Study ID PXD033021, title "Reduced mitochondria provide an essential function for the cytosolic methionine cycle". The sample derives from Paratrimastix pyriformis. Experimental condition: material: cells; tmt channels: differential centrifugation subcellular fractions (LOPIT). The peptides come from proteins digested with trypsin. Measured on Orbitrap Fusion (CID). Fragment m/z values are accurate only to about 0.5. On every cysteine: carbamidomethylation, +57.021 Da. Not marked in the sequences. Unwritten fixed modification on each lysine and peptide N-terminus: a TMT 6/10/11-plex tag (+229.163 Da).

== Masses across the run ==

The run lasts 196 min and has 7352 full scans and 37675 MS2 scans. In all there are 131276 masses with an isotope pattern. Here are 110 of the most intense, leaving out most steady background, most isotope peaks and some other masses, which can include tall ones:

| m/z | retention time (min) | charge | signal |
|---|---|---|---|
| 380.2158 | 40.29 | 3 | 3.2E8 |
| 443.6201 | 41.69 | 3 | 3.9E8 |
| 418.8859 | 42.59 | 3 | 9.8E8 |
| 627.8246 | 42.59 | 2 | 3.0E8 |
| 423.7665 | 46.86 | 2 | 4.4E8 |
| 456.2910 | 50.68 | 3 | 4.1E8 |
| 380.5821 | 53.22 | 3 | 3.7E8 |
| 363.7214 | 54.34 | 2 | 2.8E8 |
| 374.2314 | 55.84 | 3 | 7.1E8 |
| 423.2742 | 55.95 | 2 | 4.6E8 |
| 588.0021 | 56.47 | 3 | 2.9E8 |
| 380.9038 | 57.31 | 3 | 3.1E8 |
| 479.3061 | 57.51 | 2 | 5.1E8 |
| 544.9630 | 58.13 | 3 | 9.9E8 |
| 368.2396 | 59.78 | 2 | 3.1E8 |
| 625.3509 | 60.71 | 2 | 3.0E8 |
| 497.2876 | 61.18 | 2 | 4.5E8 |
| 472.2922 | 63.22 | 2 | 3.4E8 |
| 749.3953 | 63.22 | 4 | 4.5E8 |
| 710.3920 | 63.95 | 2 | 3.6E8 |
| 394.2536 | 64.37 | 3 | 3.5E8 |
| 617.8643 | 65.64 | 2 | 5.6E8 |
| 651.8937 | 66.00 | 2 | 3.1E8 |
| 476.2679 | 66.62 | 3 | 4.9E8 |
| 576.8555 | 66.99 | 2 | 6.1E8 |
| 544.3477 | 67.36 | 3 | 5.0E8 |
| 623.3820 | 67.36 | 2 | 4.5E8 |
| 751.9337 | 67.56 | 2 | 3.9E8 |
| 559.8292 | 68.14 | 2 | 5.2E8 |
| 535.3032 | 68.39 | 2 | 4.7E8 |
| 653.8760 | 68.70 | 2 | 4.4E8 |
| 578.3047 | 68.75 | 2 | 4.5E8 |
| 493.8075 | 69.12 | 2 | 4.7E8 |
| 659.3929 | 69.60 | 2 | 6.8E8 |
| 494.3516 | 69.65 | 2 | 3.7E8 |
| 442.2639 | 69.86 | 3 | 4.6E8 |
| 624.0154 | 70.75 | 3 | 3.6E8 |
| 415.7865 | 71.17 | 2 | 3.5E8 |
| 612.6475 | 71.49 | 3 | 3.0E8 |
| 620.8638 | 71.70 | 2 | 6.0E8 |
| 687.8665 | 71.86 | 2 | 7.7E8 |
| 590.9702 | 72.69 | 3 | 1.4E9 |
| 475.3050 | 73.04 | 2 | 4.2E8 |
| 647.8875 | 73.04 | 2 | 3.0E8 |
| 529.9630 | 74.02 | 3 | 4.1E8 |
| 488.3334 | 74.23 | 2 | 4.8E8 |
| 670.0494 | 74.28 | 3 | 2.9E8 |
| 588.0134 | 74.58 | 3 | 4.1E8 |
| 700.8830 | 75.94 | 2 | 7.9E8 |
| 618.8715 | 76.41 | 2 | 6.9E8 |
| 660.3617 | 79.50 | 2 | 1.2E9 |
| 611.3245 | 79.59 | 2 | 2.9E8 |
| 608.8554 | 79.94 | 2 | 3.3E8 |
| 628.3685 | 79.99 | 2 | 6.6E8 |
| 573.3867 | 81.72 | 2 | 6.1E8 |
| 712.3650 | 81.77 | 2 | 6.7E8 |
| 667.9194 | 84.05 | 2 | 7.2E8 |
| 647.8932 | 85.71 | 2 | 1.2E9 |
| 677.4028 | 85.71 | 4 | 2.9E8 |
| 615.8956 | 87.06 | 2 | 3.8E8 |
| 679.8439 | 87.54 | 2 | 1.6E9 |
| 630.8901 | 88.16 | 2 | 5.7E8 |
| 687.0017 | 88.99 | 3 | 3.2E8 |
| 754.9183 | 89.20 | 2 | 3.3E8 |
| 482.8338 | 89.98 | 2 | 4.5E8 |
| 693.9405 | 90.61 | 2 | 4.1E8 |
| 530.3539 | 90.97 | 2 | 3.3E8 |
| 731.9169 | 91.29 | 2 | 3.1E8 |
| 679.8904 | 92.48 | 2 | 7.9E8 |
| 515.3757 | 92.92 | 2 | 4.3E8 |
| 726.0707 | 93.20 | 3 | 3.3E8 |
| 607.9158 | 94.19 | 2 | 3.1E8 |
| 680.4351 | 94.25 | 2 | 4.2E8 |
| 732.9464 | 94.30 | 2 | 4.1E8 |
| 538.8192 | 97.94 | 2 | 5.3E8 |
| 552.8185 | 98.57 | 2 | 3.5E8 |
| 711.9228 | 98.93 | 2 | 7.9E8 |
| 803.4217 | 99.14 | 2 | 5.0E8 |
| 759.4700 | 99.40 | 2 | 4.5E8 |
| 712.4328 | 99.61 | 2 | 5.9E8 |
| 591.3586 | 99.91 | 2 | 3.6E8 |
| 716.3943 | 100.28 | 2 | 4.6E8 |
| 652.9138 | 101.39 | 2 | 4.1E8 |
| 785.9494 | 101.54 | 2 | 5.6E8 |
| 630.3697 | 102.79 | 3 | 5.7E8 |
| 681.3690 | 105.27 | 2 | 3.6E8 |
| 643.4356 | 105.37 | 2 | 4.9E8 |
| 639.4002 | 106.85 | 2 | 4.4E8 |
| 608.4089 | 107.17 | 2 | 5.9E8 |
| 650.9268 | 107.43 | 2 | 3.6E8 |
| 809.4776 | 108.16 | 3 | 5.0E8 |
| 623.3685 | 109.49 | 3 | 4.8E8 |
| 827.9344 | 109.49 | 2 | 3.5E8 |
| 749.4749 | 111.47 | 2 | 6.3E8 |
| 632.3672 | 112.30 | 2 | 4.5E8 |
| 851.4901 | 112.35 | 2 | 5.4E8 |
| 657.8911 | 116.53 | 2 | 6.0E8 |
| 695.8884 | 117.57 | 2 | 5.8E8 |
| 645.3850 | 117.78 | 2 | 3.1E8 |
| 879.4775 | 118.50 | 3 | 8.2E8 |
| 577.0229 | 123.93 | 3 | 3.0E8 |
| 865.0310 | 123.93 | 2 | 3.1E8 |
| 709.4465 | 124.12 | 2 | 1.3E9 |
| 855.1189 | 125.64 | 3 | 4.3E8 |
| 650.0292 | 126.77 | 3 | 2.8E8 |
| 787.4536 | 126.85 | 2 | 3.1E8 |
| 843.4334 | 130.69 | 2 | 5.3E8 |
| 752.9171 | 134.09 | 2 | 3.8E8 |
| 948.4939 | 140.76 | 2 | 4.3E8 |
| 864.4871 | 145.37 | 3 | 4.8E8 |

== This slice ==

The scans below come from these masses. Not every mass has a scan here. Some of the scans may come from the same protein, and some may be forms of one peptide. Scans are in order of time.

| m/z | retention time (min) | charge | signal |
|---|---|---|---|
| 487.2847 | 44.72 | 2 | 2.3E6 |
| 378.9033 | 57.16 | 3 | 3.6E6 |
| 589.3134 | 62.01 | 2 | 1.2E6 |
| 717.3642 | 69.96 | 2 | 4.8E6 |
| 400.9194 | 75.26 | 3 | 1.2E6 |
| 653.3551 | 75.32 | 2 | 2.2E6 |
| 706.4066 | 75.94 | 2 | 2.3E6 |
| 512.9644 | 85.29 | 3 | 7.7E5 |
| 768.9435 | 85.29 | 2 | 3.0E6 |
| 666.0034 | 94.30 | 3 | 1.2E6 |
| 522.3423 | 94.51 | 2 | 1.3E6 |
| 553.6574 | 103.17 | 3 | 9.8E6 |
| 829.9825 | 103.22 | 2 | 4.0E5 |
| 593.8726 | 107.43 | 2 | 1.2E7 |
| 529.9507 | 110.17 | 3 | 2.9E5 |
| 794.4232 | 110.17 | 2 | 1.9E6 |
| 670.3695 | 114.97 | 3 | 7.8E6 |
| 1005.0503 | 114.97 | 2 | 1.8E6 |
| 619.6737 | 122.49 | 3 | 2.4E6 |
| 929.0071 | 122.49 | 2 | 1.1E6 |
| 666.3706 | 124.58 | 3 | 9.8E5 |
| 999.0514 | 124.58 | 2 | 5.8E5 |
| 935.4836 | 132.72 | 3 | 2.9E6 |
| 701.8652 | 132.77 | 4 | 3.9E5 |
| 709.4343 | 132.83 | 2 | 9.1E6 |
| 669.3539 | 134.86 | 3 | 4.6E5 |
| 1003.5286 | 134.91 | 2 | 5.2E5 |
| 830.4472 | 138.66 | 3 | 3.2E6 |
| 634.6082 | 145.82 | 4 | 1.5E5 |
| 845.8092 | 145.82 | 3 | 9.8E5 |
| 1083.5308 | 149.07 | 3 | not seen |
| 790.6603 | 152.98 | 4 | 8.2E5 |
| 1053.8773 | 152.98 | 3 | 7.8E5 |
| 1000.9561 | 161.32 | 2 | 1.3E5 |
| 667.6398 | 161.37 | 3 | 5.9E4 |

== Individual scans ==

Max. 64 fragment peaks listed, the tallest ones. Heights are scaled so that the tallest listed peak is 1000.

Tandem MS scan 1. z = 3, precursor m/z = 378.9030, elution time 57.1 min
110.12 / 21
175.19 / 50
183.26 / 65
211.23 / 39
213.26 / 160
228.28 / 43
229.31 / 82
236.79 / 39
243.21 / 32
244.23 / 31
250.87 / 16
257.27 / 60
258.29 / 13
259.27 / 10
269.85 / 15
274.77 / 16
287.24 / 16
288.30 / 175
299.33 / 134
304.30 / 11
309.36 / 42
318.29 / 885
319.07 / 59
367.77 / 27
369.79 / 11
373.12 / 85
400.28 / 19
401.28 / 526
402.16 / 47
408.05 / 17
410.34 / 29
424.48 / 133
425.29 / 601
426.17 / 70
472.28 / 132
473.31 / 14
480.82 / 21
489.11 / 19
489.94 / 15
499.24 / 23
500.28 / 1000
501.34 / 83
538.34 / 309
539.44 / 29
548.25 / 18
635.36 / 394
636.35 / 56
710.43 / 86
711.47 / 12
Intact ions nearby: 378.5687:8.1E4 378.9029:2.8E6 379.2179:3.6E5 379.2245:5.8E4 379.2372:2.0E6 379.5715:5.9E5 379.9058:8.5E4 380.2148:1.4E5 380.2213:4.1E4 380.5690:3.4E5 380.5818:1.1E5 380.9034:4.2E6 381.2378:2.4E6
Peak labels:
- y1 +R, 175.19
- y2 +L, 288.30
- y3 +H, 425.29
- y3^2, 213.26
- y4 +L, 538.34
- y5 +P, 635.36
- y5^2, 318.29
- y6^2 +V, 367.77
- b2 +GN, 401.28
- b3 +V, 500.28
- b4^2 +P, 299.33
- b5 +L, 710.43
- b6^2 +H, 424.48
- b7^2 +L, 480.82
- Imm-H, 110.12
- b2 iso1, 402.16
- y3 iso1, 426.17
- b3 iso1, 501.34
- y4 iso1, 539.44
- y5 iso1, 636.35
- b5 iso1, 711.47
Ranked matches: {"GNVPLHLR": "99%"}
Protein: Uncharacterized protein (PAPYR_2356, A0ABQ8UQ70)

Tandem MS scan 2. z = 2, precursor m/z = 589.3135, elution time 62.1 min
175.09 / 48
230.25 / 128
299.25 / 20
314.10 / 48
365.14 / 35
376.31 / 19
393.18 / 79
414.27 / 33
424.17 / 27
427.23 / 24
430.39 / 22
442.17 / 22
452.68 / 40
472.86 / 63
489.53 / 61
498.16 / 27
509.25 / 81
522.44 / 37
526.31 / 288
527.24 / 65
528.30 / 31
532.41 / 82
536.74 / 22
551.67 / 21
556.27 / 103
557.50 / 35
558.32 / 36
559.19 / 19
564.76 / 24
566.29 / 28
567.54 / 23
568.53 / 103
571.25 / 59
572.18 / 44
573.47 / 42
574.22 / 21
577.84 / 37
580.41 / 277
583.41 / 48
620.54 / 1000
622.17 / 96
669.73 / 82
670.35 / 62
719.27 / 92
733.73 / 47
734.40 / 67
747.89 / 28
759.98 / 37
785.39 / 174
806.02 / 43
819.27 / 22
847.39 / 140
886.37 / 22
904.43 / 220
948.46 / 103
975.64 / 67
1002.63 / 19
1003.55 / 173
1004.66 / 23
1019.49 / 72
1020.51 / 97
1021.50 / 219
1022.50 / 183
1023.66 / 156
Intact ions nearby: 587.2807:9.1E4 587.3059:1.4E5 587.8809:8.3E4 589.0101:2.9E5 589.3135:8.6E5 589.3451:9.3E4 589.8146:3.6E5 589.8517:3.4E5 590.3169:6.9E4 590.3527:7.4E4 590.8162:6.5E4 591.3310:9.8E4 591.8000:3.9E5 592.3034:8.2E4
Peak labels:
- y1 +R, 175.09
- y4^2 +QGV, 230.25
- y5 +Y, 622.17
- y6 +Y, 785.39
- b1 +Y, 393.18
- b2 +Y, 556.27
- b3 +Y, 719.27
- b4 +Q, 847.39
- b5 +G, 904.43
- b6 +V, 1003.55
- y3-17, 314.10
- y4-17, 442.17
- b5-18, 886.37
- a1, 365.14
- precursor-18^2, 580.41
- b6 iso1, 1004.66
Ranked matches: {"YYYQGVR": "90%"}
Protein: 5'-3' exoribonuclease 2 (PAPYR_5818, A0ABQ8UNX3)

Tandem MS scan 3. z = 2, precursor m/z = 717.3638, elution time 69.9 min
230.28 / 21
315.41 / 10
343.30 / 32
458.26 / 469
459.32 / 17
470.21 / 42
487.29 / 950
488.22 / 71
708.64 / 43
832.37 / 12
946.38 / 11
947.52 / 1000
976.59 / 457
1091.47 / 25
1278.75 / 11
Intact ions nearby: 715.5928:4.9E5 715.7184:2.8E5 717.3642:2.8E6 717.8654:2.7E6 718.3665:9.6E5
Peak labels:
- y4, 487.29
- y8, 976.59
- y9 +D, 1091.47
- b1 +L, 343.30
- b2 +D, 458.26
- b5 +PNY, 832.37
- b6 +D, 947.52
- y4-17, 470.21
- precursor-18^2, 708.64
- b2 iso1, 459.32
- y4 iso1, 488.22
Ranked matches: {"LDPNYDPNTR": "90%"}
Protein: 5'-3' exoribonuclease 2 (PAPYR_5818, A0ABQ8UNX3)

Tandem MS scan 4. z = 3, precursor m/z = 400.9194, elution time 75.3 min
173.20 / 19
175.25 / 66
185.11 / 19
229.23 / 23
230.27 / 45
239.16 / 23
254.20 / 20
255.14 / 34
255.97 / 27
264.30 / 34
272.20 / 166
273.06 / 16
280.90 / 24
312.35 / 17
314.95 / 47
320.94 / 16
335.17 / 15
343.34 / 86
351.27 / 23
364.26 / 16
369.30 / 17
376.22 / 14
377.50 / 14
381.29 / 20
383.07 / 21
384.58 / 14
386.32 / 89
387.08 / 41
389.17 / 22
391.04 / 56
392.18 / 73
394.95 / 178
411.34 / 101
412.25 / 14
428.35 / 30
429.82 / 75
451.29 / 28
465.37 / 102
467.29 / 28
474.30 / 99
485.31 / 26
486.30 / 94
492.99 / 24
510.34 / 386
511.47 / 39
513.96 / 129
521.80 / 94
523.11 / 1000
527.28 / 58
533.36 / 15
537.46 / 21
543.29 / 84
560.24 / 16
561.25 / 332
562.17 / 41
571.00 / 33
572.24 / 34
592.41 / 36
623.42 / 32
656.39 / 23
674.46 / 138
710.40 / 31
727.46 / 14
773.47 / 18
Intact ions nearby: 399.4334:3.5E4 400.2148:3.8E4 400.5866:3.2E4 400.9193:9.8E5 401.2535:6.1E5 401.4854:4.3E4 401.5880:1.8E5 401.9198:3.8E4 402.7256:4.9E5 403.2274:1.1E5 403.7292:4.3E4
Peak labels:
- y1 +R, 175.25
- y2 +P, 272.20
- y3 +R, 428.35
- y4 +V, 527.28
- y4^2, 264.30
- y7^2 +MSI, 429.82
- b1 +L, 343.34
- b2 +M, 474.30
- b3 +S, 561.25
- b4 +I, 674.46
- b6^2 +VR, 465.37
- b7^2 +P, 513.96
- y2-18, 254.20
- y3-17, 411.34
- y4-17, 510.34
- b3-18, 543.29
- precursor-18^3, 394.95
- y3-17 iso1, 412.25
- y4-17 iso1, 511.47
- b3 iso1, 562.17
Ranked matches: {"LMSIVRPR": "99%"}
Protein: 5'-3' exoribonuclease 2 (PAPYR_5818, A0ABQ8UNX3)

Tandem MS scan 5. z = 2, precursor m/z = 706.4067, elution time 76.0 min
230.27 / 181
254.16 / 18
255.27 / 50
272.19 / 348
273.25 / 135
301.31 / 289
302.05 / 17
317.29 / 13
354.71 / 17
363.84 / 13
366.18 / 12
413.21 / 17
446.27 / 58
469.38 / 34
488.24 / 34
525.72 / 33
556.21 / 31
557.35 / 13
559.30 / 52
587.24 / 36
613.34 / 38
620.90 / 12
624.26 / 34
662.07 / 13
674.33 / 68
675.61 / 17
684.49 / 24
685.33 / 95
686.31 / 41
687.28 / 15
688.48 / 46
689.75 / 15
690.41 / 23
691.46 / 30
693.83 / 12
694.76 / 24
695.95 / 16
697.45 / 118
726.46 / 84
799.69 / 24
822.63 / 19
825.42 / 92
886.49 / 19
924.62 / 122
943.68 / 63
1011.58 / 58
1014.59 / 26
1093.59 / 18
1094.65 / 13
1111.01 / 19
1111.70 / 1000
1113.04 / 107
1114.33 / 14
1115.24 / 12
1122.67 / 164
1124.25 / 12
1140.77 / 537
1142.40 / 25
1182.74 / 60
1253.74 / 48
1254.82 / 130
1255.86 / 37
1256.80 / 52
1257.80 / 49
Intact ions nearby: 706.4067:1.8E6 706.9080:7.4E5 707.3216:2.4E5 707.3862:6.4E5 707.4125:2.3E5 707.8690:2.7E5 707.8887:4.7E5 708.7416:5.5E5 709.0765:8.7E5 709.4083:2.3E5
Peak labels:
- y2 +PR, 272.19
- y4 +SE, 488.24
- y5 +V, 587.24
- y7 +LV, 799.69
- y9 +GS, 943.68
- y10 +A, 1014.59
- y11 +P, 1111.70
- b1 +A, 301.31
- b3 +PA, 469.38
- b5 +GS, 613.34
- b6 +L, 726.46
- b7 +V, 825.42
- b8 +V, 924.62
- b9 +S, 1011.58
- b10 +E, 1140.77
- y2-17, 255.27
- b10-18, 1122.67
- precursor-18^2, 697.45
Ranked matches: {"APAGSLVVSEPR": "99%"}
Protein: Uncharacterized protein (PAPYR_8233, A0ABQ8UEF8)

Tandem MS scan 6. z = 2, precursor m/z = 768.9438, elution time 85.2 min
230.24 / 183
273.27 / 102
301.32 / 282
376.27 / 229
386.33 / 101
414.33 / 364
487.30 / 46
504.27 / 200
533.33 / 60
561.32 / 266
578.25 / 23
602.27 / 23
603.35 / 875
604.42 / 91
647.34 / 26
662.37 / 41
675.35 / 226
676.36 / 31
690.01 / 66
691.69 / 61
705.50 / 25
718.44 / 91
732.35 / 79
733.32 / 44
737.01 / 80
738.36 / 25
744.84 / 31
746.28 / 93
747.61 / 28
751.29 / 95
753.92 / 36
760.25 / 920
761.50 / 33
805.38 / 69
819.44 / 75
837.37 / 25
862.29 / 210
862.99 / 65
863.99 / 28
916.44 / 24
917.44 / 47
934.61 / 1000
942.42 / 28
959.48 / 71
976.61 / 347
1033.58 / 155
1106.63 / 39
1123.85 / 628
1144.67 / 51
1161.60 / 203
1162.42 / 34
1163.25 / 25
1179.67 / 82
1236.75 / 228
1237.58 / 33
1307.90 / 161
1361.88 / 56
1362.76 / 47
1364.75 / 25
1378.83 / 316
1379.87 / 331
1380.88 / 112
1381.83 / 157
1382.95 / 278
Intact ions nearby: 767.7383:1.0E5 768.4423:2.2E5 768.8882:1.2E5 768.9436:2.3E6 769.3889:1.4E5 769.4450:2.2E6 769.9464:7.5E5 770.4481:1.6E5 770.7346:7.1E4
Peak labels:
- y1 +K, 376.27
- y2 +Q, 504.27
- y3 +V, 603.35
- y4 +D, 718.44
- y5 +S, 805.38
- y6 +G, 862.29
- y7 +N, 976.61
- y8 +F, 1123.85
- y9 +I, 1236.75
- b1 +A, 301.32
- b2 +I, 414.33
- b3 +F, 561.32
- b4 +N, 675.35
- b5 +G, 732.35
- b6 +S, 819.44
- b7 +D, 934.61
- b8 +V, 1033.58
- b9 +Q, 1161.60
- y2-17, 487.30
- y7-17, 959.48
- y8-17, 1106.63
- b7-18, 916.44
- b7-17, 917.44
- b9-17, 1144.67
- a1, 273.27
- a2, 386.33
- a3, 533.33
- a4, 647.34
- precursor-18^2, 760.25
- y3 iso1, 604.42
- b4 iso1, 676.36
- b5 iso1, 733.32
- b9 iso1, 1162.42
- y9 iso1, 1237.58
Ranked matches: {"AIFNGSDVQK": "99%"}
Protein: Calponin-homology (CH) domain-containing protein (PAPYR_2398, A0ABQ8UUW7)

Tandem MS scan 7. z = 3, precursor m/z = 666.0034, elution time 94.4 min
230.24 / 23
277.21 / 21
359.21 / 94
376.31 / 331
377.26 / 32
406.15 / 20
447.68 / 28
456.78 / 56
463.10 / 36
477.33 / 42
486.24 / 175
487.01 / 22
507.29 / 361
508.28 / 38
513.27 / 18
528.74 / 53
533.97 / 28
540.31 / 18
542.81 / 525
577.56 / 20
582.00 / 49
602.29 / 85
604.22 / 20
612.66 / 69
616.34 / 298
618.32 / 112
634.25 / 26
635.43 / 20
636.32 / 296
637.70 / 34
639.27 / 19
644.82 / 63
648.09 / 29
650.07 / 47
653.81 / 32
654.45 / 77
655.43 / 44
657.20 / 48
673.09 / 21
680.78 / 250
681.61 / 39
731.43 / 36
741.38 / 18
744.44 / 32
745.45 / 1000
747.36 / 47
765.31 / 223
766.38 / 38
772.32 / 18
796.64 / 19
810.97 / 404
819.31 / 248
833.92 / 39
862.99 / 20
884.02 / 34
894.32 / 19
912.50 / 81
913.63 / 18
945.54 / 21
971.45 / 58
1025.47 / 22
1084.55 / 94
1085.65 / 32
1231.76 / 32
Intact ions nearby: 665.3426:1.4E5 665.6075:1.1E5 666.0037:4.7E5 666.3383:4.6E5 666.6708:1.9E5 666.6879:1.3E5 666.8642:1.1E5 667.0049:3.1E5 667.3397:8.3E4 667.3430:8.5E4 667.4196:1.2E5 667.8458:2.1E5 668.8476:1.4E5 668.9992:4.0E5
Peak labels:
- y1 +K, 376.31
- y2 +M, 507.29
- y3 +E, 636.32
- y4 +E, 765.31
- y5 +F, 912.50
- y5^2, 456.78
- y6 +L, 1025.47
- b4, 741.38
- b6 +TE, 971.45
- b6^2, 486.24
- b7 +L, 1084.55
- b7^2, 542.81
- b8^2 +F, 616.34
- b9^2 +E, 680.78
- b10^2 +E, 745.45
- b11^2 +M, 810.97
- y1-17, 359.21
- y3-18, 618.32
- y4-18, 747.36
- y1 iso1, 377.26
- y2 iso1, 508.28
- y4 iso1, 766.38
- y5 iso1, 913.63
- b7 iso1, 1085.65
Ranked matches: {"HMQDTELFEEMK": "99%"}
Protein: signal-recognition-particle GTPase (PAPYR_2106, A0ABQ8UQT5)

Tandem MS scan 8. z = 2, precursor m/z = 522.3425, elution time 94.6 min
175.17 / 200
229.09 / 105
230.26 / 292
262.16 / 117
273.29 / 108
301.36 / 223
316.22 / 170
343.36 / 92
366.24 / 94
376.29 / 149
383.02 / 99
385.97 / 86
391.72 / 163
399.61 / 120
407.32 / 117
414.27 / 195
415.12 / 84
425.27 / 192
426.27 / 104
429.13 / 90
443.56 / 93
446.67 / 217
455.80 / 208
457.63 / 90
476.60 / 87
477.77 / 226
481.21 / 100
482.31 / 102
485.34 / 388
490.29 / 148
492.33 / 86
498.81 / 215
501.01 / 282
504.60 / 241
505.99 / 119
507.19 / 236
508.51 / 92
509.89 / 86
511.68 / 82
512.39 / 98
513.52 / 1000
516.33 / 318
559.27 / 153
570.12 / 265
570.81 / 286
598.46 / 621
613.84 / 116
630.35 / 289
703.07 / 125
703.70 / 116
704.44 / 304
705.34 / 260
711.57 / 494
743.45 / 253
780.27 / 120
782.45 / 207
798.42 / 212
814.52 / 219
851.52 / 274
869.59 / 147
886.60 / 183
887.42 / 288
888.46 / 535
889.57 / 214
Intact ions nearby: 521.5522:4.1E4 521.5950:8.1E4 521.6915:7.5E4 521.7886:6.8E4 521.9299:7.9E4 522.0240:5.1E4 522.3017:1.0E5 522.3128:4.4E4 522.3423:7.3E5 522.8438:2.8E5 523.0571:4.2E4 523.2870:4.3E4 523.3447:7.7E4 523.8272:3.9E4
Peak labels:
- y1 +R, 175.17
- y5, 559.27
- y6 +A, 630.35
- y7 +L, 743.45
- b1 +A, 301.36
- b2 +L, 414.27
- b3 +A, 485.34
- b4 +I, 598.46
- b5 +L, 711.57
- b6 +S, 798.42
- b7 +A, 869.59
- b7-18, 851.52
- a1, 273.29
- precursor-18^2, 513.52
Ranked matches: {"ALAILSAR": "99%"}
Protein: Uncharacterized protein (PAPYR_3539, A0ABQ8ULU6)

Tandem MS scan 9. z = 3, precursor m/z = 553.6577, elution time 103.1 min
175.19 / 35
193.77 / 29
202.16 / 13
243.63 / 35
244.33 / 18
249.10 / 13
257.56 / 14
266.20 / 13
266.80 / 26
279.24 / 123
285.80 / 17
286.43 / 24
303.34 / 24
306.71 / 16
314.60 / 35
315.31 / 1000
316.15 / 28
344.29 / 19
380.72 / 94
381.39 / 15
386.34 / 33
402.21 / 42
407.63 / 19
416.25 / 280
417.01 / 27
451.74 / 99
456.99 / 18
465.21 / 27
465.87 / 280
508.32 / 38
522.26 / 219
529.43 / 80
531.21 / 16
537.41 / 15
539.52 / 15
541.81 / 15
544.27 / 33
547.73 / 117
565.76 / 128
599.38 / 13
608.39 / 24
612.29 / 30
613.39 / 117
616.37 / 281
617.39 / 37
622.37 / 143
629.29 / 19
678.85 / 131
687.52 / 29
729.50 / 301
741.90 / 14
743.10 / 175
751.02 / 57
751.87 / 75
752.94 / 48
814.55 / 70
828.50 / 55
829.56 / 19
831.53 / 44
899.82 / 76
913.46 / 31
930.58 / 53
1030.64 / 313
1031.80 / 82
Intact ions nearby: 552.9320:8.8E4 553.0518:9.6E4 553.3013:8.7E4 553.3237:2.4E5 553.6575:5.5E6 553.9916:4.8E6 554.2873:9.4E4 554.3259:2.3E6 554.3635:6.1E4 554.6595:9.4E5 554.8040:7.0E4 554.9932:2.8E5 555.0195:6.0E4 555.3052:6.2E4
Peak labels:
- y1 +R, 175.19
- y2 +Q, 303.34
- y3 +L, 416.25
- y4 +L, 529.43
- y5 +S, 616.37
- y6 +L, 729.50
- y7 +V, 828.50
- y9 +MA, 1030.64
- b1 +R, 386.34
- b1^2, 193.77
- b3^2 +QD, 315.31
- b4^2 +M, 380.72
- b5 +A, 831.53
- b6 +V, 930.58
- b6^2, 465.87
- b7^2 +L, 522.26
- b8^2 +S, 565.76
- b9^2 +L, 622.37
- b10^2 +L, 678.85
- b11^2 +Q, 743.10
- b3-17, 612.29
- b9-18^2, 613.39
- precursor-18^3, 547.73
- y5 iso1, 617.39
- y7 iso1, 829.56
- y9 iso1, 1031.80
Ranked matches: {"RQDMAVLSLLQR": "99%"}
Protein: Calponin-homology (CH) domain-containing protein (PAPYR_2398, A0ABQ8UUW7)

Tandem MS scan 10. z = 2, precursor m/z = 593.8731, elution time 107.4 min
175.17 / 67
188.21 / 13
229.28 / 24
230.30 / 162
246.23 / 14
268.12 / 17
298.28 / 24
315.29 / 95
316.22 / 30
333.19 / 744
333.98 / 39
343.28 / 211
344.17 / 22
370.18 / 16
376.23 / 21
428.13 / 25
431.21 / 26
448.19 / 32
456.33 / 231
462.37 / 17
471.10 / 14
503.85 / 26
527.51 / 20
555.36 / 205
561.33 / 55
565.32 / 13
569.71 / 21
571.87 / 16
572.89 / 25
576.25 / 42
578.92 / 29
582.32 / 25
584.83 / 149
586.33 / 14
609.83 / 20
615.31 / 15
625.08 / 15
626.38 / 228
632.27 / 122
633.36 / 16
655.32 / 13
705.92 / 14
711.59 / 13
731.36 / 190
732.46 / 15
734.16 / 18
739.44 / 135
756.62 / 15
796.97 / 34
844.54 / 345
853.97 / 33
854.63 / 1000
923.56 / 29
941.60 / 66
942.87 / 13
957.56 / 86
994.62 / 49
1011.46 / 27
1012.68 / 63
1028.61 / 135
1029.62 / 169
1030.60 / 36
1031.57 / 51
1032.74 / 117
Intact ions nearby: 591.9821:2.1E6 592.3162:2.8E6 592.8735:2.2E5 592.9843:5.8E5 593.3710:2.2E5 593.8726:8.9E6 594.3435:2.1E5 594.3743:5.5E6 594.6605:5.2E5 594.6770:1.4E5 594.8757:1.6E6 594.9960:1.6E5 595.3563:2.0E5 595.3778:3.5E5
Peak labels:
- y1 +R, 175.17
- y3 +SA, 333.19
- y4 +D, 448.19
- y5 +L, 561.33
- y6 +A, 632.27
- y7 +V, 731.36
- y8 +L, 844.54
- b1 +L, 343.28
- b2 +L, 456.33
- b3 +V, 555.36
- b4 +A, 626.38
- b5 +L, 739.44
- b6 +D, 854.63
- b7 +S, 941.60
- b8 +A, 1012.68
- y4-17, 431.21
- b7-18, 923.56
- b8-18, 994.62
- a1, 315.29
- a3, 527.51
- precursor-18^2, 584.83
- y6 iso1, 633.36
- y7 iso1, 732.46
Ranked matches: {"LLVALDSAR": "99%"}
Protein: Maltase (PAPYR_2976, A0ABQ8UVG1)

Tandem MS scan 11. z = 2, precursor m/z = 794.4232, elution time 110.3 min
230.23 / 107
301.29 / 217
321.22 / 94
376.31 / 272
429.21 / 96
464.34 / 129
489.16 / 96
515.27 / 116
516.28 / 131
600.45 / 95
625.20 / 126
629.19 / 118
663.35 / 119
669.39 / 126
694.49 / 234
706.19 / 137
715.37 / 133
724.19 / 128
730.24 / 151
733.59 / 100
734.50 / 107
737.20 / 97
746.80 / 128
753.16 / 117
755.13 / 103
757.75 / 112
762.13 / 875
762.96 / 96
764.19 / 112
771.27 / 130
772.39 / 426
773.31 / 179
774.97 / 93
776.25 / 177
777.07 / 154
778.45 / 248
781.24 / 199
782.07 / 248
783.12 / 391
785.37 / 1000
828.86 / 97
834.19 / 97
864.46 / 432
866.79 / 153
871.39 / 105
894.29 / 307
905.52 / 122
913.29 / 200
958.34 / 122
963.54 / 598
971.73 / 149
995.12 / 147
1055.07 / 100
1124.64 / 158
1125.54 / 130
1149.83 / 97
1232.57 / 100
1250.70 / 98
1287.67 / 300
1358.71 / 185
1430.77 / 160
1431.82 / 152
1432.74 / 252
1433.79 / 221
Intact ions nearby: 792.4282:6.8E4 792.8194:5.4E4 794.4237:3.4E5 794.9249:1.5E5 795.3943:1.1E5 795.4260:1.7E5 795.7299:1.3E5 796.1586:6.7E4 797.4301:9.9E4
Peak labels:
- y4, 625.20
- y9, 1124.64
- y10 +Y, 1287.67
- b1 +A, 301.29
- b2 +Y, 464.34
- b4 +TE, 694.49
- b6 +GL, 864.46
- b7 +V, 963.54
- b9 +WT, 1250.70
- y2-17, 321.22
- precursor-18^2, 785.37
- y9 iso1, 1125.54
Ranked matches: {"AYTEGLVWTYR": "90%"}
Protein: 5'-3' exoribonuclease 2 (PAPYR_5818, A0ABQ8UNX3)

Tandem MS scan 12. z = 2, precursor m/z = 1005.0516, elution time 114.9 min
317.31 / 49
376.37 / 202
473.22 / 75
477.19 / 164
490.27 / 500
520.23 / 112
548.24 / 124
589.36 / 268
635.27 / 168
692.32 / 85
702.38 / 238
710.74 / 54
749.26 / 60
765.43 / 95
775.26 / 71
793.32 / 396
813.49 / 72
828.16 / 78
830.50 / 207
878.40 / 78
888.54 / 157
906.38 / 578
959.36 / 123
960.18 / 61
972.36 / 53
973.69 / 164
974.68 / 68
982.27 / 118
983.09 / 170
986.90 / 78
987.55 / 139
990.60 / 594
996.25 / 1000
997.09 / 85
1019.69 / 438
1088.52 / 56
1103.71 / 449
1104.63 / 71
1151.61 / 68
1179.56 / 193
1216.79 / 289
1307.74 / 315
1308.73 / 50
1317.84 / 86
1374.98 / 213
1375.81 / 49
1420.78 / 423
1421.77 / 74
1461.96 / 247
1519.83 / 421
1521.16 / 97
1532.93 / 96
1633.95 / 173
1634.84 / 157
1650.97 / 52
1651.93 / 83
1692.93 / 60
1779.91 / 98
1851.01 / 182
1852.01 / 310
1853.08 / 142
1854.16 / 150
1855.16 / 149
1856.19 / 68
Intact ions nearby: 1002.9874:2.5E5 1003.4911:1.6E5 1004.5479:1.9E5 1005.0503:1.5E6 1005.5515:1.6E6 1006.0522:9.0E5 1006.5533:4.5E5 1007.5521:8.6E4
Peak labels:
- y1 +K, 376.37
- y2 +N, 490.27
- y3 +V, 589.36
- y4 +L, 702.38
- y5 +Q, 830.50
- y6 +C, 990.60
- y7 +L, 1103.71
- y8 +L, 1216.79
- y9 +T, 1317.84
- y10 +G, 1374.98
- y11 +S, 1461.96
- y12 +A, 1532.93
- y13 +C, 1692.93
- b1 +S, 317.31
- b2 +C, 477.19
- b3 +A, 548.24
- b4 +S, 635.27
- b5 +G, 692.32
- b6 +T, 793.32
- b7 +L, 906.38
- b8 +L, 1019.69
- b9 +C, 1179.56
- b10 +Q, 1307.74
- b11 +L, 1420.78
- b12 +V, 1519.83
- b13 +N, 1633.95
- y2-17, 473.22
- y5-17, 813.49
- y6-17, 973.69
- b6-18, 775.26
- b7-18, 888.54
- a3, 520.23
- a6, 765.43
- a7, 878.40
- a9, 1151.61
- precursor-18^2, 996.25
- y6-17 iso1, 974.68
- y7 iso1, 1104.63
- b10 iso1, 1308.73
- y10 iso1, 1375.81
- b11 iso1, 1421.77
- b13 iso1, 1634.84
Ranked matches: {"SCASGTLLCQLVNK": "99%"}
Protein: Calponin-homology (CH) domain-containing protein (PAPYR_2398, A0ABQ8UUW7)

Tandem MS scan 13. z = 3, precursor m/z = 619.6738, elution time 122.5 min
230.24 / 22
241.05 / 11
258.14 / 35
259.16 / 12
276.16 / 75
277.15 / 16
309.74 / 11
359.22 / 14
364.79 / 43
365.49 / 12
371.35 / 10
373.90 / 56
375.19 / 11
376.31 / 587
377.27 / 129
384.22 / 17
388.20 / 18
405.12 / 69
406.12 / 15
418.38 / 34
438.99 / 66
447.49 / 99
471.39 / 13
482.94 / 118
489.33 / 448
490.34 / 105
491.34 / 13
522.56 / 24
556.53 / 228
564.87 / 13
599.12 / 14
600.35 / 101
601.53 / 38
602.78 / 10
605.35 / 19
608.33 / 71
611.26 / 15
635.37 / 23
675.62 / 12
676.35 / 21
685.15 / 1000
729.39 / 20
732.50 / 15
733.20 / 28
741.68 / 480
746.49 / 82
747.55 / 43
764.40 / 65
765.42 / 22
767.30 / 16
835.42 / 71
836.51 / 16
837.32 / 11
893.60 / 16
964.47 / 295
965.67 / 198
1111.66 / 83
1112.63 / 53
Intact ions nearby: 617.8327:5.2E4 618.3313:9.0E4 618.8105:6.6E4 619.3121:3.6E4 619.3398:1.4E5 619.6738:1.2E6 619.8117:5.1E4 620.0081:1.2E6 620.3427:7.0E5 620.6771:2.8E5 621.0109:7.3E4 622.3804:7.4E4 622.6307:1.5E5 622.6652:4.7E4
Peak labels:
- y1 +K, 376.31
- y2 +L, 489.33
- y4 +QE, 746.49
- y4^2, 373.90
- y5^2 +F, 447.49
- b3 +EYL, 635.37
- b4 +E, 764.40
- b5 +A, 835.42
- b5^2, 418.38
- b6 +E, 964.47
- b6^2, 482.94
- b7 +F, 1111.66
- b7^2, 556.53
- b9^2 +QE, 685.15
- b10^2 +L, 741.68
- y3-18, 600.35
- y4-17, 729.39
- y1 iso1, 377.27
- y2 iso1, 490.34
- y3-18 iso1, 601.53
- y4 iso1, 747.55
- b4 iso1, 765.42
- b5 iso1, 836.51
- b7 iso1, 1112.63
Ranked matches: {"EYLEAEFQELK": "99%"}
Protein: 5'-3' exoribonuclease 2 (PAPYR_5818, A0ABQ8UNX3)

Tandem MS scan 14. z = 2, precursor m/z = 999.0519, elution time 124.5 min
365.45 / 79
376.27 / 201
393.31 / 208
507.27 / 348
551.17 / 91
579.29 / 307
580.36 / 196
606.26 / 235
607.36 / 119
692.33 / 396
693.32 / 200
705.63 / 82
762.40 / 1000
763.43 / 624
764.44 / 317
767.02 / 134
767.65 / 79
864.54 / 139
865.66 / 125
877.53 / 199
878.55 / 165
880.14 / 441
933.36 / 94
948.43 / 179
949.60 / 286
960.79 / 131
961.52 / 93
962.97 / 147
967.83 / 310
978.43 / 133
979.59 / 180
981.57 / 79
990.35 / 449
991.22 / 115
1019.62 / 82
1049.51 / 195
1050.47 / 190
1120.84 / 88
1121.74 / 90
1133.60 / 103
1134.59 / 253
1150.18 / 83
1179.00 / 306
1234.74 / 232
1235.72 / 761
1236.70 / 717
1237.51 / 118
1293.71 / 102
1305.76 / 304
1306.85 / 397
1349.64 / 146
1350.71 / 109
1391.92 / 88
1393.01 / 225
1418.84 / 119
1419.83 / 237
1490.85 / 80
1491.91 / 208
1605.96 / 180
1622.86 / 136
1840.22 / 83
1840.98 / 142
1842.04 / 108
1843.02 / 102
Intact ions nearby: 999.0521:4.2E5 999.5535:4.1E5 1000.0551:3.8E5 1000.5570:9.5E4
Peak labels:
- y1 +K, 376.27
- y2 +M, 507.27
- y3 +V, 606.26
- y4 +V, 705.63
- y5 +G, 762.40
- y6 +D, 877.53
- y7 +A, 948.43
- y8 +A, 1019.62
- y9 +N, 1133.60
- y10 +T, 1234.74
- y11 +A, 1305.76
- y12 +L, 1418.84
- b1 +Y, 393.31
- b2 +W, 579.29
- b3 +L, 692.33
- b5 +AT, 864.54
- b6 +N, 978.43
- b7 +A, 1049.51
- b8 +A, 1120.84
- b9 +D, 1235.72
- b11 +GV, 1391.92
- b12 +V, 1490.85
- b6-17, 961.52
- a1, 365.45
- a2, 551.17
- precursor-18^2, 990.35
- y3 iso1, 607.36
- b3 iso1, 693.32
- b9 iso1, 1236.70
Ranked matches: {"YWLATNAADGVVMK": "99%"}
Protein: Uncharacterized protein (PAPYR_8233, A0ABQ8UEF8)

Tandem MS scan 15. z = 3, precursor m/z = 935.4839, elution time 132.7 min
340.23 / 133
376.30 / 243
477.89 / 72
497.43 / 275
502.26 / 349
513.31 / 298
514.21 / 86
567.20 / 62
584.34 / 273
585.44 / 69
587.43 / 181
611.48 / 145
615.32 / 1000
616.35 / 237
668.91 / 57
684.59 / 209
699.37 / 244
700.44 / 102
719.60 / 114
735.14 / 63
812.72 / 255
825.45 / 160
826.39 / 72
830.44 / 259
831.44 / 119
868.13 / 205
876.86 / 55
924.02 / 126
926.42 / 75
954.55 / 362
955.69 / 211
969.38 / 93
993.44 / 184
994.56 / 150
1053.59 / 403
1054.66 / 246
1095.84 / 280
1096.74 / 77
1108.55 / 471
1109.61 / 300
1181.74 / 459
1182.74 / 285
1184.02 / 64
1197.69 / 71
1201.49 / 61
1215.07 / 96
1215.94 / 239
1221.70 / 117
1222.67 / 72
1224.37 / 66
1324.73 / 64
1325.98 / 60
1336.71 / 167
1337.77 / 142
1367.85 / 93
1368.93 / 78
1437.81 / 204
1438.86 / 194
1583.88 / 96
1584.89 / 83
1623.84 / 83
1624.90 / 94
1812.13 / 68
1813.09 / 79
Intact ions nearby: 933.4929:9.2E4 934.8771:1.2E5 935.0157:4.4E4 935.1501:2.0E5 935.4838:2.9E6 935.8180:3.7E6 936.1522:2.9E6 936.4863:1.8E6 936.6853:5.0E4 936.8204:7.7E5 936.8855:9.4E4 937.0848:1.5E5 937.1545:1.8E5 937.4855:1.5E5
Peak labels:
- y1 +K, 376.30
- y2 +H, 513.31
- y3 +A, 584.34
- y4 +D, 699.37
- y5 +M, 830.44
- y6 +Y, 993.44
- y6^2, 497.43
- y7 +D, 1108.55
- y8 +I, 1221.70
- y8^2, 611.48
- y9 +D, 1336.71
- y9^2, 668.91
- y10 +T, 1437.81
- y10^2, 719.60
- y11 +W, 1623.84
- y11^2, 812.72
- y12^2 +Q, 876.86
- y16^2, 1095.84
- b3 +SAN, 502.26
- b4 +I, 615.32
- b6 +PL, 825.45
- b7 +E, 954.55
- b7^2, 477.89
- b9 +VQ, 1181.74
- b10 +W, 1367.85
- b10^2, 684.59
- b11^2 +T, 735.14
- b12 +D, 1583.88
- b19^2, 1215.07
- a4, 587.43
- b8 or b16^2, 1053.59
- y2 iso1, 514.21
- y3 iso1, 585.44
- b4 iso1, 616.35
- y4 iso1, 700.44
- b6 iso1, 826.39
- y5 iso1, 831.44
- b7 iso1, 955.69
- y7 iso1, 1109.61
- b9 iso1, 1182.74
- y8 iso1, 1222.67
- y9 iso1, 1337.77
- b10 iso1, 1368.93
- y10 iso1, 1438.86
- b12 iso1, 1584.89
- y11 iso1, 1624.90
Ranked matches: {"SANIPLEVQWTDIDYMDAHK": "99%"}
Protein: Maltase (PAPYR_2976, A0ABQ8UVG1)

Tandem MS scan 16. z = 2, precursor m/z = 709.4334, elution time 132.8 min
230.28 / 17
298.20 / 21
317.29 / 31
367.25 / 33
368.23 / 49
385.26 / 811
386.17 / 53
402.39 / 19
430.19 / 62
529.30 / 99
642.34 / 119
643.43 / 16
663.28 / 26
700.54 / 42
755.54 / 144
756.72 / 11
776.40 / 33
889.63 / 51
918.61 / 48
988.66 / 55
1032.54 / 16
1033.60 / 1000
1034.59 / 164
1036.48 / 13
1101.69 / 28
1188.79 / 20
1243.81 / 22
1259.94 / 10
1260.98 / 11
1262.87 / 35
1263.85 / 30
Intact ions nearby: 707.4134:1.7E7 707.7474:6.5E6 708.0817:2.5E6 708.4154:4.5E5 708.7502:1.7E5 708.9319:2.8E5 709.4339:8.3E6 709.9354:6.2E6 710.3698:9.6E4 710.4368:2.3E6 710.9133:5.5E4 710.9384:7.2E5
Peak labels:
- y3 +PLR, 385.26
- y5 +YD, 663.28
- y6 +I, 776.40
- y7 +L, 889.63
- y8 +V, 988.66
- y9 +I, 1101.69
- b1 +S, 317.29
- b2 +I, 430.19
- b3 +V, 529.30
- b4 +L, 642.34
- b5 +I, 755.54
- b6 +Y, 918.61
- b7 +D, 1033.60
- b9 +PL, 1243.81
- y3-18, 367.25
- y3-17, 368.23
- a2, 402.39
- precursor-18^2, 700.54
- y3 iso1, 386.17
- b4 iso1, 643.43
- b5 iso1, 756.72
- b7 iso1, 1034.59
Ranked matches: {"SIVLIYDPLR": "99%"}
Protein: Eukaryotic translation initiation factor 3 subunit H (PAPYR_3760, A0ABQ8ULH4)

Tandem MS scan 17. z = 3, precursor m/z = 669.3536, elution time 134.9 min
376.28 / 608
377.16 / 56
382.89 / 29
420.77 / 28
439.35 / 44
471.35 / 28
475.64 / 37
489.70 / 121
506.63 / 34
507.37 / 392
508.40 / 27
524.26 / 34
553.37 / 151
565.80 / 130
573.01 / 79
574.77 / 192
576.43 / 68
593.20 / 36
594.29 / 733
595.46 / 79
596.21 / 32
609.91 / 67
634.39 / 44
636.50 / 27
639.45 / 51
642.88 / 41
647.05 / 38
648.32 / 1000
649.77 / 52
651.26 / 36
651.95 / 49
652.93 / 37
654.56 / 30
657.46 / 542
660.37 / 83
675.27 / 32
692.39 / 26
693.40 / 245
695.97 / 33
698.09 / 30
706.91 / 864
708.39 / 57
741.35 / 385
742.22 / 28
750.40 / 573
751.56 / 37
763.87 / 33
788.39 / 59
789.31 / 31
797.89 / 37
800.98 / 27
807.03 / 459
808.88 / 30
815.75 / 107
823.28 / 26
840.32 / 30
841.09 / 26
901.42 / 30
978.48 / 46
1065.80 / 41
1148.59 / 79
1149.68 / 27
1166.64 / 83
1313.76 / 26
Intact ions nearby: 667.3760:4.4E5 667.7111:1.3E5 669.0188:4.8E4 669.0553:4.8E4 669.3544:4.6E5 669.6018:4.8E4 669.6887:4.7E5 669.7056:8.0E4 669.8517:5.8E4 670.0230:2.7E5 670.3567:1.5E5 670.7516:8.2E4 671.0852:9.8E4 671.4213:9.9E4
Peak labels:
- y1 +K, 376.28
- y2 +M, 507.37
- y3 +S, 594.29
- y4 +V, 693.40
- y5^2 +F, 420.77
- y6^2 +T, 471.35
- b6, 978.48
- b6^2, 489.70
- b8 +ST, 1166.64
- b9 +F, 1313.76
- b9^2, 657.46
- b10^2 +V, 706.91
- b11^2 +S, 750.40
- b12^2 +M, 815.75
- y3-18, 576.43
- b8-18, 1148.59
- b8-18^2, 574.77
- b9-18^2, 648.32
- b11-18^2, 741.35
- b12-18^2, 807.03
- y1 iso1, 377.16
- y2 iso1, 508.40
- y3 iso1, 595.46
- b8-18 iso1, 1149.68
Ranked matches: {"WLGDNYSTFVSMK": "99%"}
Protein: Maltase (PAPYR_2976, A0ABQ8UVG1)

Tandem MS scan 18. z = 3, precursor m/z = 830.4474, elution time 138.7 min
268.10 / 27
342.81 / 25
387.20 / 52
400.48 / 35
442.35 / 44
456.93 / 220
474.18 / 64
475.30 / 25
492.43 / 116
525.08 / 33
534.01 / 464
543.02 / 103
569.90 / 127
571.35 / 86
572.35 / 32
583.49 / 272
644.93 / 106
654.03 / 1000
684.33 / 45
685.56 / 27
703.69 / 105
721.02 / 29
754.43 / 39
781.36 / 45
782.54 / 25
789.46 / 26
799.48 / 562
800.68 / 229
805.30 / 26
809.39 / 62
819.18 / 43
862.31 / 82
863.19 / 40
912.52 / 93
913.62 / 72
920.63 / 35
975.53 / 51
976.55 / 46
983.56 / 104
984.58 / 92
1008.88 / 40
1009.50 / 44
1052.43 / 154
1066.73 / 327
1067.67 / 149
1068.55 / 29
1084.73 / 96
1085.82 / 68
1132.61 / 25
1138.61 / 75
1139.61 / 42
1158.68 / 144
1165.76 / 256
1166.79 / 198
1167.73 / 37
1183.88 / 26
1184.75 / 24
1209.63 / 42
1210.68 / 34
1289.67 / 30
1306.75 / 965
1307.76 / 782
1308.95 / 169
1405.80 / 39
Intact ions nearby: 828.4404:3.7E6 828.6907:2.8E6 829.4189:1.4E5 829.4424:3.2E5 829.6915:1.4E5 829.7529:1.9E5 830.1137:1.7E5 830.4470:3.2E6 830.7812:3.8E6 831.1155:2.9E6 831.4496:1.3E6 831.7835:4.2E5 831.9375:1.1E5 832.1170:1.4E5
Peak labels: nothing assigned
Ranked matches: unknown

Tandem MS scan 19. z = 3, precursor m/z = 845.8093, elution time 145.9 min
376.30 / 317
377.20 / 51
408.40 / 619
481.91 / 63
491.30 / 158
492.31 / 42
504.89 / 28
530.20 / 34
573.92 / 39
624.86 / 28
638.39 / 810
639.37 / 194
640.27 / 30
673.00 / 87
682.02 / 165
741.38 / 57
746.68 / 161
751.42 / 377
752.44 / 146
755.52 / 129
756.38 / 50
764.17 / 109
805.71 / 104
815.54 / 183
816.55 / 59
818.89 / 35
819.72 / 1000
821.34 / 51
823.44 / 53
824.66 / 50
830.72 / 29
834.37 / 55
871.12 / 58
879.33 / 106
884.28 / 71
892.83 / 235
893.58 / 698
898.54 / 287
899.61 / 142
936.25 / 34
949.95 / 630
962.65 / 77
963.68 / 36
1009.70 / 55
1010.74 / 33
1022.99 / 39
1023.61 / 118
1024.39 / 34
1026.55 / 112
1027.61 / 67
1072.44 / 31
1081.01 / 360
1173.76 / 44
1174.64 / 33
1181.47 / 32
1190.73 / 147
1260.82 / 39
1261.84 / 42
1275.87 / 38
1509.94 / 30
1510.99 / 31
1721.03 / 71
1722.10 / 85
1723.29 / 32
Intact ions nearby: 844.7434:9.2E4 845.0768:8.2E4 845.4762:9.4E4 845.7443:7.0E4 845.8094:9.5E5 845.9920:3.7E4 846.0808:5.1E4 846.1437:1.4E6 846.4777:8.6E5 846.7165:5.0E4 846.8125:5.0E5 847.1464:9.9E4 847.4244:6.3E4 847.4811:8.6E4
Peak labels:
- y1 +K, 376.30
- y2 +D, 491.30
- y3 +F, 638.39
- y4 +I, 751.42
- y5 +F, 898.54
- y6 +Q, 1026.55
- y7 +F, 1173.76
- y8 +S, 1260.82
- y12, 1721.03
- b3 +KLD, 815.54
- b3^2, 408.40
- b4 +F, 962.65
- b4^2, 481.91
- b6^2 +PS, 573.92
- b7 +E, 1275.87
- b8^2 +S, 682.02
- b9 +F, 1509.94
- b9^2, 755.52
- b10^2 +Q, 819.72
- b11^2 +F, 892.83
- b12^2 +I, 949.95
- b13^2 +F, 1022.99
- b14^2 +D, 1081.01
- b8-18^2, 673.00
- b9-18^2, 746.68
- y1 iso1, 377.20
- y2 iso1, 492.31
- y3 iso1, 639.37
- y4 iso1, 752.44
- b3 iso1, 816.55
- y5 iso1, 899.61
- b4 iso1, 963.68
- y6 iso1, 1027.61
- y7 iso1, 1174.64
- b9 iso1, 1510.99
- y12 iso1, 1722.10
Ranked matches: {"KLDFPSESFQFIFDK": "99%"}
Protein: Methyltransferase type 11 domain-containing protein (PAPYR_1754, A0ABQ8UU93)

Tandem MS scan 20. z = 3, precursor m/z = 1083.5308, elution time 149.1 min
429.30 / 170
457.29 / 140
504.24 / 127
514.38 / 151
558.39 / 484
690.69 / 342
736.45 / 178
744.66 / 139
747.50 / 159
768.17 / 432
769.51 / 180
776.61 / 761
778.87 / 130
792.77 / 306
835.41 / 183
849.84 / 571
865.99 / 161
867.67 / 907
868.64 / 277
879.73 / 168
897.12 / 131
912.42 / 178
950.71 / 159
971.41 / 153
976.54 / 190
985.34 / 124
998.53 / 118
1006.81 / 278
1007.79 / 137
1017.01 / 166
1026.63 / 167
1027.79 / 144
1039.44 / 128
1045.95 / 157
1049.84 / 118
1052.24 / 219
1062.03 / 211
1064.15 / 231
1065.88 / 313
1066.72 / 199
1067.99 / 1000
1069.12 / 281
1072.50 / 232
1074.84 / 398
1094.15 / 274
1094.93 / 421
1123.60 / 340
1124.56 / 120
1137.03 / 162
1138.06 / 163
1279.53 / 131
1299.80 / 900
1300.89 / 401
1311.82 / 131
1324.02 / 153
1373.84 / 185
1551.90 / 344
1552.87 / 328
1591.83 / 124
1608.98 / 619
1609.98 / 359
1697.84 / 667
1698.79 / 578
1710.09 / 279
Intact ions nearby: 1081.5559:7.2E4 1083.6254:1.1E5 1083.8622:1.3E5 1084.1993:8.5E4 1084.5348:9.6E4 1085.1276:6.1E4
Compared with scan 6, the neutral mass is about 1711.70 Da heavier. Recurring here: scan 6's y2, y7 and y8.
Peak labels:
- y2 +QK, 504.24
- y7, 976.54
- y8 +F, 1123.60
- y12, 1551.90
- y12^2, 776.61
- b2 +HF, 514.38
- b9, 1311.82
- b10^2 +C, 736.45
- b11^2 +L, 792.77
- b12 +L, 1697.84
- b12^2, 849.84
- b14^2 +PM(ox), 971.41
- b15^2 +A, 1006.81
- b17^2 +IF, 1137.03
- b21^2, 1324.02
- y8 iso1, 1124.56
- y12 iso1, 1552.87
- b12 iso1, 1698.79
Ranked matches: {"HFFGFTDDDCLLPM(ox)AIFNGSDVQK": "99%"}
Protein: Calponin-homology (CH) domain-containing protein (PAPYR_2398, A0ABQ8UUW7)

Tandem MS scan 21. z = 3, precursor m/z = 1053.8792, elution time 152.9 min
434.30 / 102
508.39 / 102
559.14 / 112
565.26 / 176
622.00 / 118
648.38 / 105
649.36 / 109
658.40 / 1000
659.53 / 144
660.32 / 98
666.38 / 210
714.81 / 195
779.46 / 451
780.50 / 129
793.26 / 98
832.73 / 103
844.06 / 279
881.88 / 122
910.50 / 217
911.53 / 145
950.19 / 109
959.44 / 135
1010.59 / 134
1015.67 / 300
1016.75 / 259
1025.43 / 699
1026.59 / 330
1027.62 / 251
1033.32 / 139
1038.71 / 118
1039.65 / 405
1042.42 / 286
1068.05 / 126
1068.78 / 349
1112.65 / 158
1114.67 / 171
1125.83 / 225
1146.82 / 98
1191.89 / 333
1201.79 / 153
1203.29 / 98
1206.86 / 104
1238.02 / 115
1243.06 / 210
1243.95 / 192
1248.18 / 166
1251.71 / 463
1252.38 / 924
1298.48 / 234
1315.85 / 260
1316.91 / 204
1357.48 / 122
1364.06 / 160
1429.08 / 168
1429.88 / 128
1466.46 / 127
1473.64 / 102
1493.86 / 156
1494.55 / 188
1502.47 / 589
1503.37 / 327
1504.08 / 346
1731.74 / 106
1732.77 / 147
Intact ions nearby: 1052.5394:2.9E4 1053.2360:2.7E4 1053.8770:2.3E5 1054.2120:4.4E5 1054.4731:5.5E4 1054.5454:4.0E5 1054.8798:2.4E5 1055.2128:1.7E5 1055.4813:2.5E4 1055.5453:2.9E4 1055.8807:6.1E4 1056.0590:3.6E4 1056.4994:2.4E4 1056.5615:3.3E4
Peak labels:
- y6, 658.40
- y7 +K, 1015.67
- y7^2, 508.39
- y8 +V, 1114.67
- y9 +S, 1201.79
- y10 +N, 1315.85
- y13^2 +EEL, 844.06
- y15^2 +TE, 959.44
- y17^2 +SM, 1068.05
- y18^2 +D, 1125.83
- y21^2 +TIM, 1298.48
- y22^2 +M, 1364.06
- b2 +GF, 434.30
- b3 +M, 565.26
- b4 +T, 666.38
- b6 +IM, 910.50
- b7 +D, 1025.43
- b8 +S, 1112.65
- b11 +MTE, 1473.64
- b13 +EE, 1731.74
- b18^2, 1251.71
- y15-18^2, 950.19
- b4-18, 648.38
- b5 or y12^2, 779.46
- y6 iso1, 659.53
- b6 iso1, 911.53
- b7 iso1, 1026.59
- y10 iso1, 1316.91
Ranked matches: {"GFMTIMDSMTEEELNSVKPLTATR": "99%"}
Protein: signal-recognition-particle GTPase (PAPYR_2106, A0ABQ8UQT5)

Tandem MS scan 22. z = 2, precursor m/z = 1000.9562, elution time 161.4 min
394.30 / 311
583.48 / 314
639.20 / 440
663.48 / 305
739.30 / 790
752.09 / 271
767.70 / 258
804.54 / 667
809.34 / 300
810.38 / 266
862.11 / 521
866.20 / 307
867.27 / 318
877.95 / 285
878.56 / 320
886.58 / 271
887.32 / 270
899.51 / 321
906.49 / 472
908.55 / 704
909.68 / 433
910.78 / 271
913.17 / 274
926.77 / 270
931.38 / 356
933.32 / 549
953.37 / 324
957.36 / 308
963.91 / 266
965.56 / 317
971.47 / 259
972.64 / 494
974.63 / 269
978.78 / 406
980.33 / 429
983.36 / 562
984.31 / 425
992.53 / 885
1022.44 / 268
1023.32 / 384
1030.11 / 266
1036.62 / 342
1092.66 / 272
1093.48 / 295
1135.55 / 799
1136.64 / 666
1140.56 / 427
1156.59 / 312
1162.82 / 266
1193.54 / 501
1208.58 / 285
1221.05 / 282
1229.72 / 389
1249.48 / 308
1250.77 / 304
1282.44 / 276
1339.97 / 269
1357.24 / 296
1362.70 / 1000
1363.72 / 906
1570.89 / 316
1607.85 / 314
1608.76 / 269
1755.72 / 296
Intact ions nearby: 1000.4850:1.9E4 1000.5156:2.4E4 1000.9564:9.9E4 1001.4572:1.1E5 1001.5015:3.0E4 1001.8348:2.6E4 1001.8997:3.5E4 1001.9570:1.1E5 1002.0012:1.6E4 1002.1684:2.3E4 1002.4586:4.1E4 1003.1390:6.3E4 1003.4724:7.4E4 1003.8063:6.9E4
Peak labels:
- y5, 394.30
- y8 +GGM, 639.20
- y9 +L, 752.09
- y10 +G, 809.34
- y11 +G, 866.20
- y13 +GL, 1036.62
- y14 +G, 1093.48
- b5, 663.48
- b8 +GGM, 908.55
- b9 +G, 965.56
- b10 +G, 1022.44
- b11 +L, 1135.55
- b13 +GG, 1249.48
- b14 +L, 1362.70
- b17 +GGM, 1607.85
- b8 iso1, 909.68
- b11 iso1, 1136.64
- b14 iso1, 1363.72
- b17 iso1, 1608.76
Ranked matches: {"GMGGMGGMGGLGGLGGMFGGGG": "90%"}
Protein: signal-recognition-particle GTPase (PAPYR_2106, A0ABQ8UQT5)

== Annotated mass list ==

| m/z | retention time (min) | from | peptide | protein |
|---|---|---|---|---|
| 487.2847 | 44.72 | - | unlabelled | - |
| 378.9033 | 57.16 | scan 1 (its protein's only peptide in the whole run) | GNVPLHLR | Uncharacterized protein (A0ABQ8UQ70) (rests on one peptide) |
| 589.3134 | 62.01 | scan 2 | YYYQGVR | 5'-3' exoribonuclease 2 (A0ABQ8UNX3) |
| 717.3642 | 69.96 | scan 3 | LDPNYDPNTR | 5'-3' exoribonuclease 2 (A0ABQ8UNX3) |
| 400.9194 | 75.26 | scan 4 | LMSIVRPR | 5'-3' exoribonuclease 2 (A0ABQ8UNX3) |
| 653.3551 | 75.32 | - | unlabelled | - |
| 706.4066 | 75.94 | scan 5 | APAGSLVVSEPR | Uncharacterized protein (A0ABQ8UEF8) |
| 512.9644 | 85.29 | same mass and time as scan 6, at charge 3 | AIFNGSDVQK | Calponin-homology (CH) domain-containing protein (A0ABQ8UUW7) |
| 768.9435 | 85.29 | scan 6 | AIFNGSDVQK | Calponin-homology (CH) domain-containing protein (A0ABQ8UUW7) |
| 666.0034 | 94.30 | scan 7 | HMQDTELFEEMK | signal-recognition-particle GTPase (A0ABQ8UQT5) |
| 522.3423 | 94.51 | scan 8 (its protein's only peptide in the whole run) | ALAILSAR | Uncharacterized protein (A0ABQ8ULU6) (rests on one peptide) |
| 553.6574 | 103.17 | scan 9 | RQDMAVLSLLQR | Calponin-homology (CH) domain-containing protein (A0ABQ8UUW7) |
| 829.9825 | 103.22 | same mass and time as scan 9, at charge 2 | RQDMAVLSLLQR | Calponin-homology (CH) domain-containing protein (A0ABQ8UUW7) |
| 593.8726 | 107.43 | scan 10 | LLVALDSAR | Maltase (A0ABQ8UVG1) |
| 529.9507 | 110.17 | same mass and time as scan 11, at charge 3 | AYTEGLVWTYR | 5'-3' exoribonuclease 2 (A0ABQ8UNX3) |
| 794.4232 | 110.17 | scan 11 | AYTEGLVWTYR | 5'-3' exoribonuclease 2 (A0ABQ8UNX3) |
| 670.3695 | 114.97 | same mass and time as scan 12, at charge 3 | SCASGTLLCQLVNK | Calponin-homology (CH) domain-containing protein (A0ABQ8UUW7) |
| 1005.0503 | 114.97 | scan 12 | SCASGTLLCQLVNK | Calponin-homology (CH) domain-containing protein (A0ABQ8UUW7) |
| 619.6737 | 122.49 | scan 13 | EYLEAEFQELK | 5'-3' exoribonuclease 2 (A0ABQ8UNX3) |
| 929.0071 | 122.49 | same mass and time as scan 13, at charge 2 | EYLEAEFQELK | 5'-3' exoribonuclease 2 (A0ABQ8UNX3) |
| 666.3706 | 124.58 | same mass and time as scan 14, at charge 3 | YWLATNAADGVVMK | Uncharacterized protein (A0ABQ8UEF8) |
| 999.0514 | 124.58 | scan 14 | YWLATNAADGVVMK | Uncharacterized protein (A0ABQ8UEF8) |
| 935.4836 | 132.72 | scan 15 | SANIPLEVQWTDIDYMDAHK | Maltase (A0ABQ8UVG1) |
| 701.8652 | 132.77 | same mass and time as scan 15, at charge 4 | SANIPLEVQWTDIDYMDAHK | Maltase (A0ABQ8UVG1) |
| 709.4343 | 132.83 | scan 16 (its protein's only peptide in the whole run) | SIVLIYDPLR | Eukaryotic translation initiation factor 3 subunit H (A0ABQ8ULH4) (rests on one peptide) |
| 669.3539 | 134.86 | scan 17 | WLGDNYSTFVSMK | Maltase (A0ABQ8UVG1) |
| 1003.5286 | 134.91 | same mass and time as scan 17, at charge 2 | WLGDNYSTFVSMK | Maltase (A0ABQ8UVG1) |
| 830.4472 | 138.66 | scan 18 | unlabelled | - |
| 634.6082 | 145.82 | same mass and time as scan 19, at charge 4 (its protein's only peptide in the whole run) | KLDFPSESFQFIFDK | Methyltransferase type 11 domain-containing protein (A0ABQ8UU93) (rests on one peptide) |
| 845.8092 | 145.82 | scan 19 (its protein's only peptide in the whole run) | KLDFPSESFQFIFDK | Methyltransferase type 11 domain-containing protein (A0ABQ8UU93) (rests on one peptide) |
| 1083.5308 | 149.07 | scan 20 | HFFGFTDDDCLLPM(ox)AIFNGSDVQK | Calponin-homology (CH) domain-containing protein (A0ABQ8UUW7) |
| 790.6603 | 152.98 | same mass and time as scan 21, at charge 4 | GFMTIMDSMTEEELNSVKPLTATR | signal-recognition-particle GTPase (A0ABQ8UQT5) |
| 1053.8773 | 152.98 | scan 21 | GFMTIMDSMTEEELNSVKPLTATR | signal-recognition-particle GTPase (A0ABQ8UQT5) |
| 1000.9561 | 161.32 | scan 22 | GMGGMGGMGGLGGLGGMFGGGG | signal-recognition-particle GTPase (A0ABQ8UQT5) |
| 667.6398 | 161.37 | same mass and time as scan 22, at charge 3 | GMGGMGGMGGLGGLGGMFGGGG | signal-recognition-particle GTPase (A0ABQ8UQT5) |

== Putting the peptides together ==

- Scans 2, 3, 4, 11 and 13: 5 peptides of 5'-3' exoribonuclease 2 (PAPYR_5818, A0ABQ8UNX3). These scans cover residues 118-125, 248-257, 345-355 and 856-873 of its 1527 residues.
- Scans 5 and 14: 2 peptides of Uncharacterized protein (PAPYR_8233, A0ABQ8UEF8). These scans cover residues 30-41 and 141-154 of its 170 residues.
- Scans 6, 9, 12 and 20: 4 peptides of Calponin-homology (CH) domain-containing protein (PAPYR_2398, A0ABQ8UUW7). These scans cover residues 12-23, 46-59 and 91-114 of its 264 residues.
- Scans 7, 21 and 22: 3 peptides of signal-recognition-particle GTPase (PAPYR_2106, A0ABQ8UQT5). These scans cover residues 195-206, 380-403 and 490-511 of its 511 residues.
- Scans 10, 15 and 17: 3 peptides of Maltase (PAPYR_2976, A0ABQ8UVG1). These scans cover residues 293-312, 558-570 and 743-751 of its 926 residues.